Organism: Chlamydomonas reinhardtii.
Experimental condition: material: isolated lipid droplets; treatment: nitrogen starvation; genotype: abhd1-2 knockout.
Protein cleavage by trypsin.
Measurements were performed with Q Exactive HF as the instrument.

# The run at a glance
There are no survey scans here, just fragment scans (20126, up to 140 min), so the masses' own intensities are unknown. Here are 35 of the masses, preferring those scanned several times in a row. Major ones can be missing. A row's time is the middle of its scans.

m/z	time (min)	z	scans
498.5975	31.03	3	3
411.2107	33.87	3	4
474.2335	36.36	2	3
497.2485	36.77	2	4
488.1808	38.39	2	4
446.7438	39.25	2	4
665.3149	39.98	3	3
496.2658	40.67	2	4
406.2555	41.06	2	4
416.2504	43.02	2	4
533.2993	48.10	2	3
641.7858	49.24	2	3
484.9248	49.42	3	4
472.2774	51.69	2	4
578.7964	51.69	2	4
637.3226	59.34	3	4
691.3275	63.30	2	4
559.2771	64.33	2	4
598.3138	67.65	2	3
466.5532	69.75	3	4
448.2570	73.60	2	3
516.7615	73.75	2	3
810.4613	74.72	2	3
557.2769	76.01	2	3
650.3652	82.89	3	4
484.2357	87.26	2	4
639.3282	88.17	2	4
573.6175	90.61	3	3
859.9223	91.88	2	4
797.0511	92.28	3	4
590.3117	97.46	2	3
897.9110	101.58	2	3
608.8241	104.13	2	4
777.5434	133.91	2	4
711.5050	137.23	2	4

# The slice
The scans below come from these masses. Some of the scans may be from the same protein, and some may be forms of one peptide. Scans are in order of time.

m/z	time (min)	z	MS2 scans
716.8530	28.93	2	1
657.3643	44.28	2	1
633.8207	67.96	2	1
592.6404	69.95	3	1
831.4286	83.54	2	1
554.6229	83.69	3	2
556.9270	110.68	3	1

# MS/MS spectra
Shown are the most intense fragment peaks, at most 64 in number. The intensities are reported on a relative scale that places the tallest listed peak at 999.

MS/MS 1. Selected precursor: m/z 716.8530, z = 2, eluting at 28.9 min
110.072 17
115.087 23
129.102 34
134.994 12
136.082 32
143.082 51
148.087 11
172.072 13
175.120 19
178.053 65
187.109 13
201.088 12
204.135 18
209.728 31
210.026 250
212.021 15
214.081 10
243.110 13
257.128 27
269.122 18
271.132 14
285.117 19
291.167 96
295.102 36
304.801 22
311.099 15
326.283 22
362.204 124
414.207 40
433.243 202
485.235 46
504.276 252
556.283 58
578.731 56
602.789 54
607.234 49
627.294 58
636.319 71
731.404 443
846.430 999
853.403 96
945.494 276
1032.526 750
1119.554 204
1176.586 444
Annotated peaks:
- 204.135: y2
- 291.167: y3
- 362.204: y4
- 433.243: y5
- 504.276: y6
- 731.404: y8
- 846.430: y9
- 945.494: y10
- 1032.526: y11
- 1119.554: y12
- 1176.586: y13
- 143.082: b2
- 257.128: b3
- 129.102: y1-H2O
- 187.109: y2-NH3
- 115.087: a2
- 172.072: internal-NG
- 243.110: internal-ANG
Peptide matches:
- AANGSSVDVQAAASGK, 0.99

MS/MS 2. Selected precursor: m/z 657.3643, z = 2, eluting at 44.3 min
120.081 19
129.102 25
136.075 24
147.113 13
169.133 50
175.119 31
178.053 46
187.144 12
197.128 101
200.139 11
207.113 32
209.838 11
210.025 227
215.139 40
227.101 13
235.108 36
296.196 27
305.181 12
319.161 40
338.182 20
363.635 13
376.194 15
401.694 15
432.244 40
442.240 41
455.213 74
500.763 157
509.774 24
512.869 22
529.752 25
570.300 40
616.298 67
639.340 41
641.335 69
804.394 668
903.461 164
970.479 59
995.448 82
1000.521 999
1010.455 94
Annotated peaks:
- 147.113: y1
- 305.181: y3
- 442.240: y4
- 570.300: y5
- 641.335: y6
- 804.394: y7
- 903.461: y8
- 1000.521: y9
- 500.763: y9++
- 215.139: b2
- 129.102: y1-H2O
- 197.128: b2-H2O
- 296.196: b3-H2O
- 187.144: a2
- 207.113: internal-YA-CO
- 235.108: internal-YA
- 136.075: Y immonium
Peptide matches:
- ITVPVYAQHGTK, 0.99

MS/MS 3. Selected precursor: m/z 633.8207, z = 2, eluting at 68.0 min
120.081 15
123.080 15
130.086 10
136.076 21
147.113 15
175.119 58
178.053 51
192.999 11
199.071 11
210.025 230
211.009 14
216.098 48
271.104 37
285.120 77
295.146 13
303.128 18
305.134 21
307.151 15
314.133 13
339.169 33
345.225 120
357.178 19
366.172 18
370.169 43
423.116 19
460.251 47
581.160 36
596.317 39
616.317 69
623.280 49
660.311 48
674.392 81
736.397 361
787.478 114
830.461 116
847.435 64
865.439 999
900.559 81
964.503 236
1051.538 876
Annotated peaks:
- 175.119: y1
- 345.225: y3
- 460.251: y4
- 736.397: y6
- 865.439: y7
- 964.503: y8
- 1051.538: y9
- 216.098: b2
- 303.128: b3
- 847.435: y7-H2O
- 199.071: b2-NH3
- 285.120: b3-H2O
- 136.076: Y immonium
Peptide matches:
- TNSVEYLDAVR, 0.99

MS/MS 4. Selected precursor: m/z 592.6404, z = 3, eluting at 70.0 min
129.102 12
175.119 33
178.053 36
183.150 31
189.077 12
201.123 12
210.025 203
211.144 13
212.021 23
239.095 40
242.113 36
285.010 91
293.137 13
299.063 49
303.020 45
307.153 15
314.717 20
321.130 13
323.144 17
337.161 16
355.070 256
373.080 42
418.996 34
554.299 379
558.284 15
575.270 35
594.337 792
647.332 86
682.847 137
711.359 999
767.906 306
Annotated peaks:
- 175.119: y1
- 314.717: y5++
- 647.332: y12++
- 682.847: y13++
- 711.359: y14++
- 767.906: y15++
- 242.113: b3
- 554.299: b7
- 183.150: internal-PL-CO
- 211.144: internal-PL
Peptide matches:
- SGPLGAADGGYSDRALIR, 0.90

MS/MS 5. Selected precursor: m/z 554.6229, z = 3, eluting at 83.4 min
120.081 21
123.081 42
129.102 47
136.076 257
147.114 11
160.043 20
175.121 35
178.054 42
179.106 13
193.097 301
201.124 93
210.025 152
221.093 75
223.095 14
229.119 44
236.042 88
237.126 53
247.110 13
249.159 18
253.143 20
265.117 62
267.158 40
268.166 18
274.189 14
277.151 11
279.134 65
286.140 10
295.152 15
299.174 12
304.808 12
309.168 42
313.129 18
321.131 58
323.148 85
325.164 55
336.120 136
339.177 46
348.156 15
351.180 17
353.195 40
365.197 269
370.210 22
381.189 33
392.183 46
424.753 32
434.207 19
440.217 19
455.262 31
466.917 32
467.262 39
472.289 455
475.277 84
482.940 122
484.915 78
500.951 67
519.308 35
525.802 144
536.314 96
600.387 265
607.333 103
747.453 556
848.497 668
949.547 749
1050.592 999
Annotated peaks:
- 175.121: y1
- 274.189: y2
- 472.289: y4
- 600.387: y5
- 747.453: y6
- 848.497: y7
- 424.753: y7++
- 949.547: y8
- 475.277: y8++
- 1050.592: y9
- 525.802: y9++
- 607.333: y10++
- 221.093: b2
- 336.120: b3
- 455.262: y4-NH3
- 193.097: a2
- 201.124: internal-TV
- 229.119: internal-DL
- 237.126: internal-YT-CO
- 247.110: internal-YT-H2O
- 265.117: internal-YT
- 392.183: internal-YDL
- 120.081: F immonium
- 136.076: Y immonium
Peptide matches:
- GYDLYTTTFKPTVR, 0.99

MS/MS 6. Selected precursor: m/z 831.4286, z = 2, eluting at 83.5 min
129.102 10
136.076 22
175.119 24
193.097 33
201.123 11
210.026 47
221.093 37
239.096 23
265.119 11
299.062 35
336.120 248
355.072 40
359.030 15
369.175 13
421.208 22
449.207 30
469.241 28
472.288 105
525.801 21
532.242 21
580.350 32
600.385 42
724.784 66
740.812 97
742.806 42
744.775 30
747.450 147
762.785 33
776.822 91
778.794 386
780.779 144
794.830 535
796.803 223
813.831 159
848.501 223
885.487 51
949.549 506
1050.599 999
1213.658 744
The same neutral mass as scan 5, in a different charge state and at about the same time. Recurring here: scan 5's y1, y4, y5, y6, y7, y8, y9 and y9++.
Annotated peaks:
- 175.119: y1
- 472.288: y4
- 600.385: y5
- 747.450: y6
- 848.501: y7
- 949.549: y8
- 1050.599: y9
- 525.801: y9++
- 1213.658: y10
- 221.093: b2
- 336.120: b3
- 449.207: b4
- 193.097: a2
- 421.208: a4
- 201.123: internal-TV
- 265.119: internal-YT
- 136.076: Y immonium
Peptide matches:
- GYDLYTTTFKPTVR, 0.99

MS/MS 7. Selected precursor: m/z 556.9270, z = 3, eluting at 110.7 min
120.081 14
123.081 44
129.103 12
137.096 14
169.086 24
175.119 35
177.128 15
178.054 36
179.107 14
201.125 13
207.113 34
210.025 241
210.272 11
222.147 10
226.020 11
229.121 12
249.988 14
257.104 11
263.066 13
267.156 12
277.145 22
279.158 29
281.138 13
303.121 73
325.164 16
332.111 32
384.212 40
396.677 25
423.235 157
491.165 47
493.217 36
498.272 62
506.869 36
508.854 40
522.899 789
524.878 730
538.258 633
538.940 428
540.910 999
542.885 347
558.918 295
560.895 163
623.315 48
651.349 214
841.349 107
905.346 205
Annotated peaks:
- 175.119: y1
- 423.235: y3
- 538.258: y4
- 651.349: y5
- 905.346: b8
- 841.349: b8-CH4SO
- 207.113: a2
- 120.081: F immonium
Peptide matches:
- SFDHM(ox)VGDLIDFTR, 0.90

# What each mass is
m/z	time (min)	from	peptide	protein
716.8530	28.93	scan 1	AANGSSVDVQAAASGK	Serine aminopeptidase S33 domain-containing protein (A0A2K3CQ50)
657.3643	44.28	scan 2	ITVPVYAQHGTK	Serine aminopeptidase S33 domain-containing protein (A0A2K3CQ50)
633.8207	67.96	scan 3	TNSVEYLDAVR	Uncharacterized protein (A0A2K3E5T9)
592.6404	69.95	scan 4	SGPLGAADGGYSDRALIR	Serine aminopeptidase S33 domain-containing protein (A0A2K3CQ50)
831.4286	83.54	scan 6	GYDLYTTTFKPTVR	Serine aminopeptidase S33 domain-containing protein (A0A2K3CQ50)
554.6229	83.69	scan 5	GYDLYTTTFKPTVR	Serine aminopeptidase S33 domain-containing protein (A0A2K3CQ50)
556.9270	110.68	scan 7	SFDHM(ox)VGDLIDFTR	Serine aminopeptidase S33 domain-containing protein (A0A2K3CQ50)

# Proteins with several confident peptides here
- Scans 1, 2, 4, 5, 6 and 7: 5 peptides of Serine aminopeptidase S33 domain-containing protein (CHLRE_17g718600v5, A0A2K3CQ50). These scans cover residues 6-21, 38-51, 96-127 and 285-296 of its 352 residues.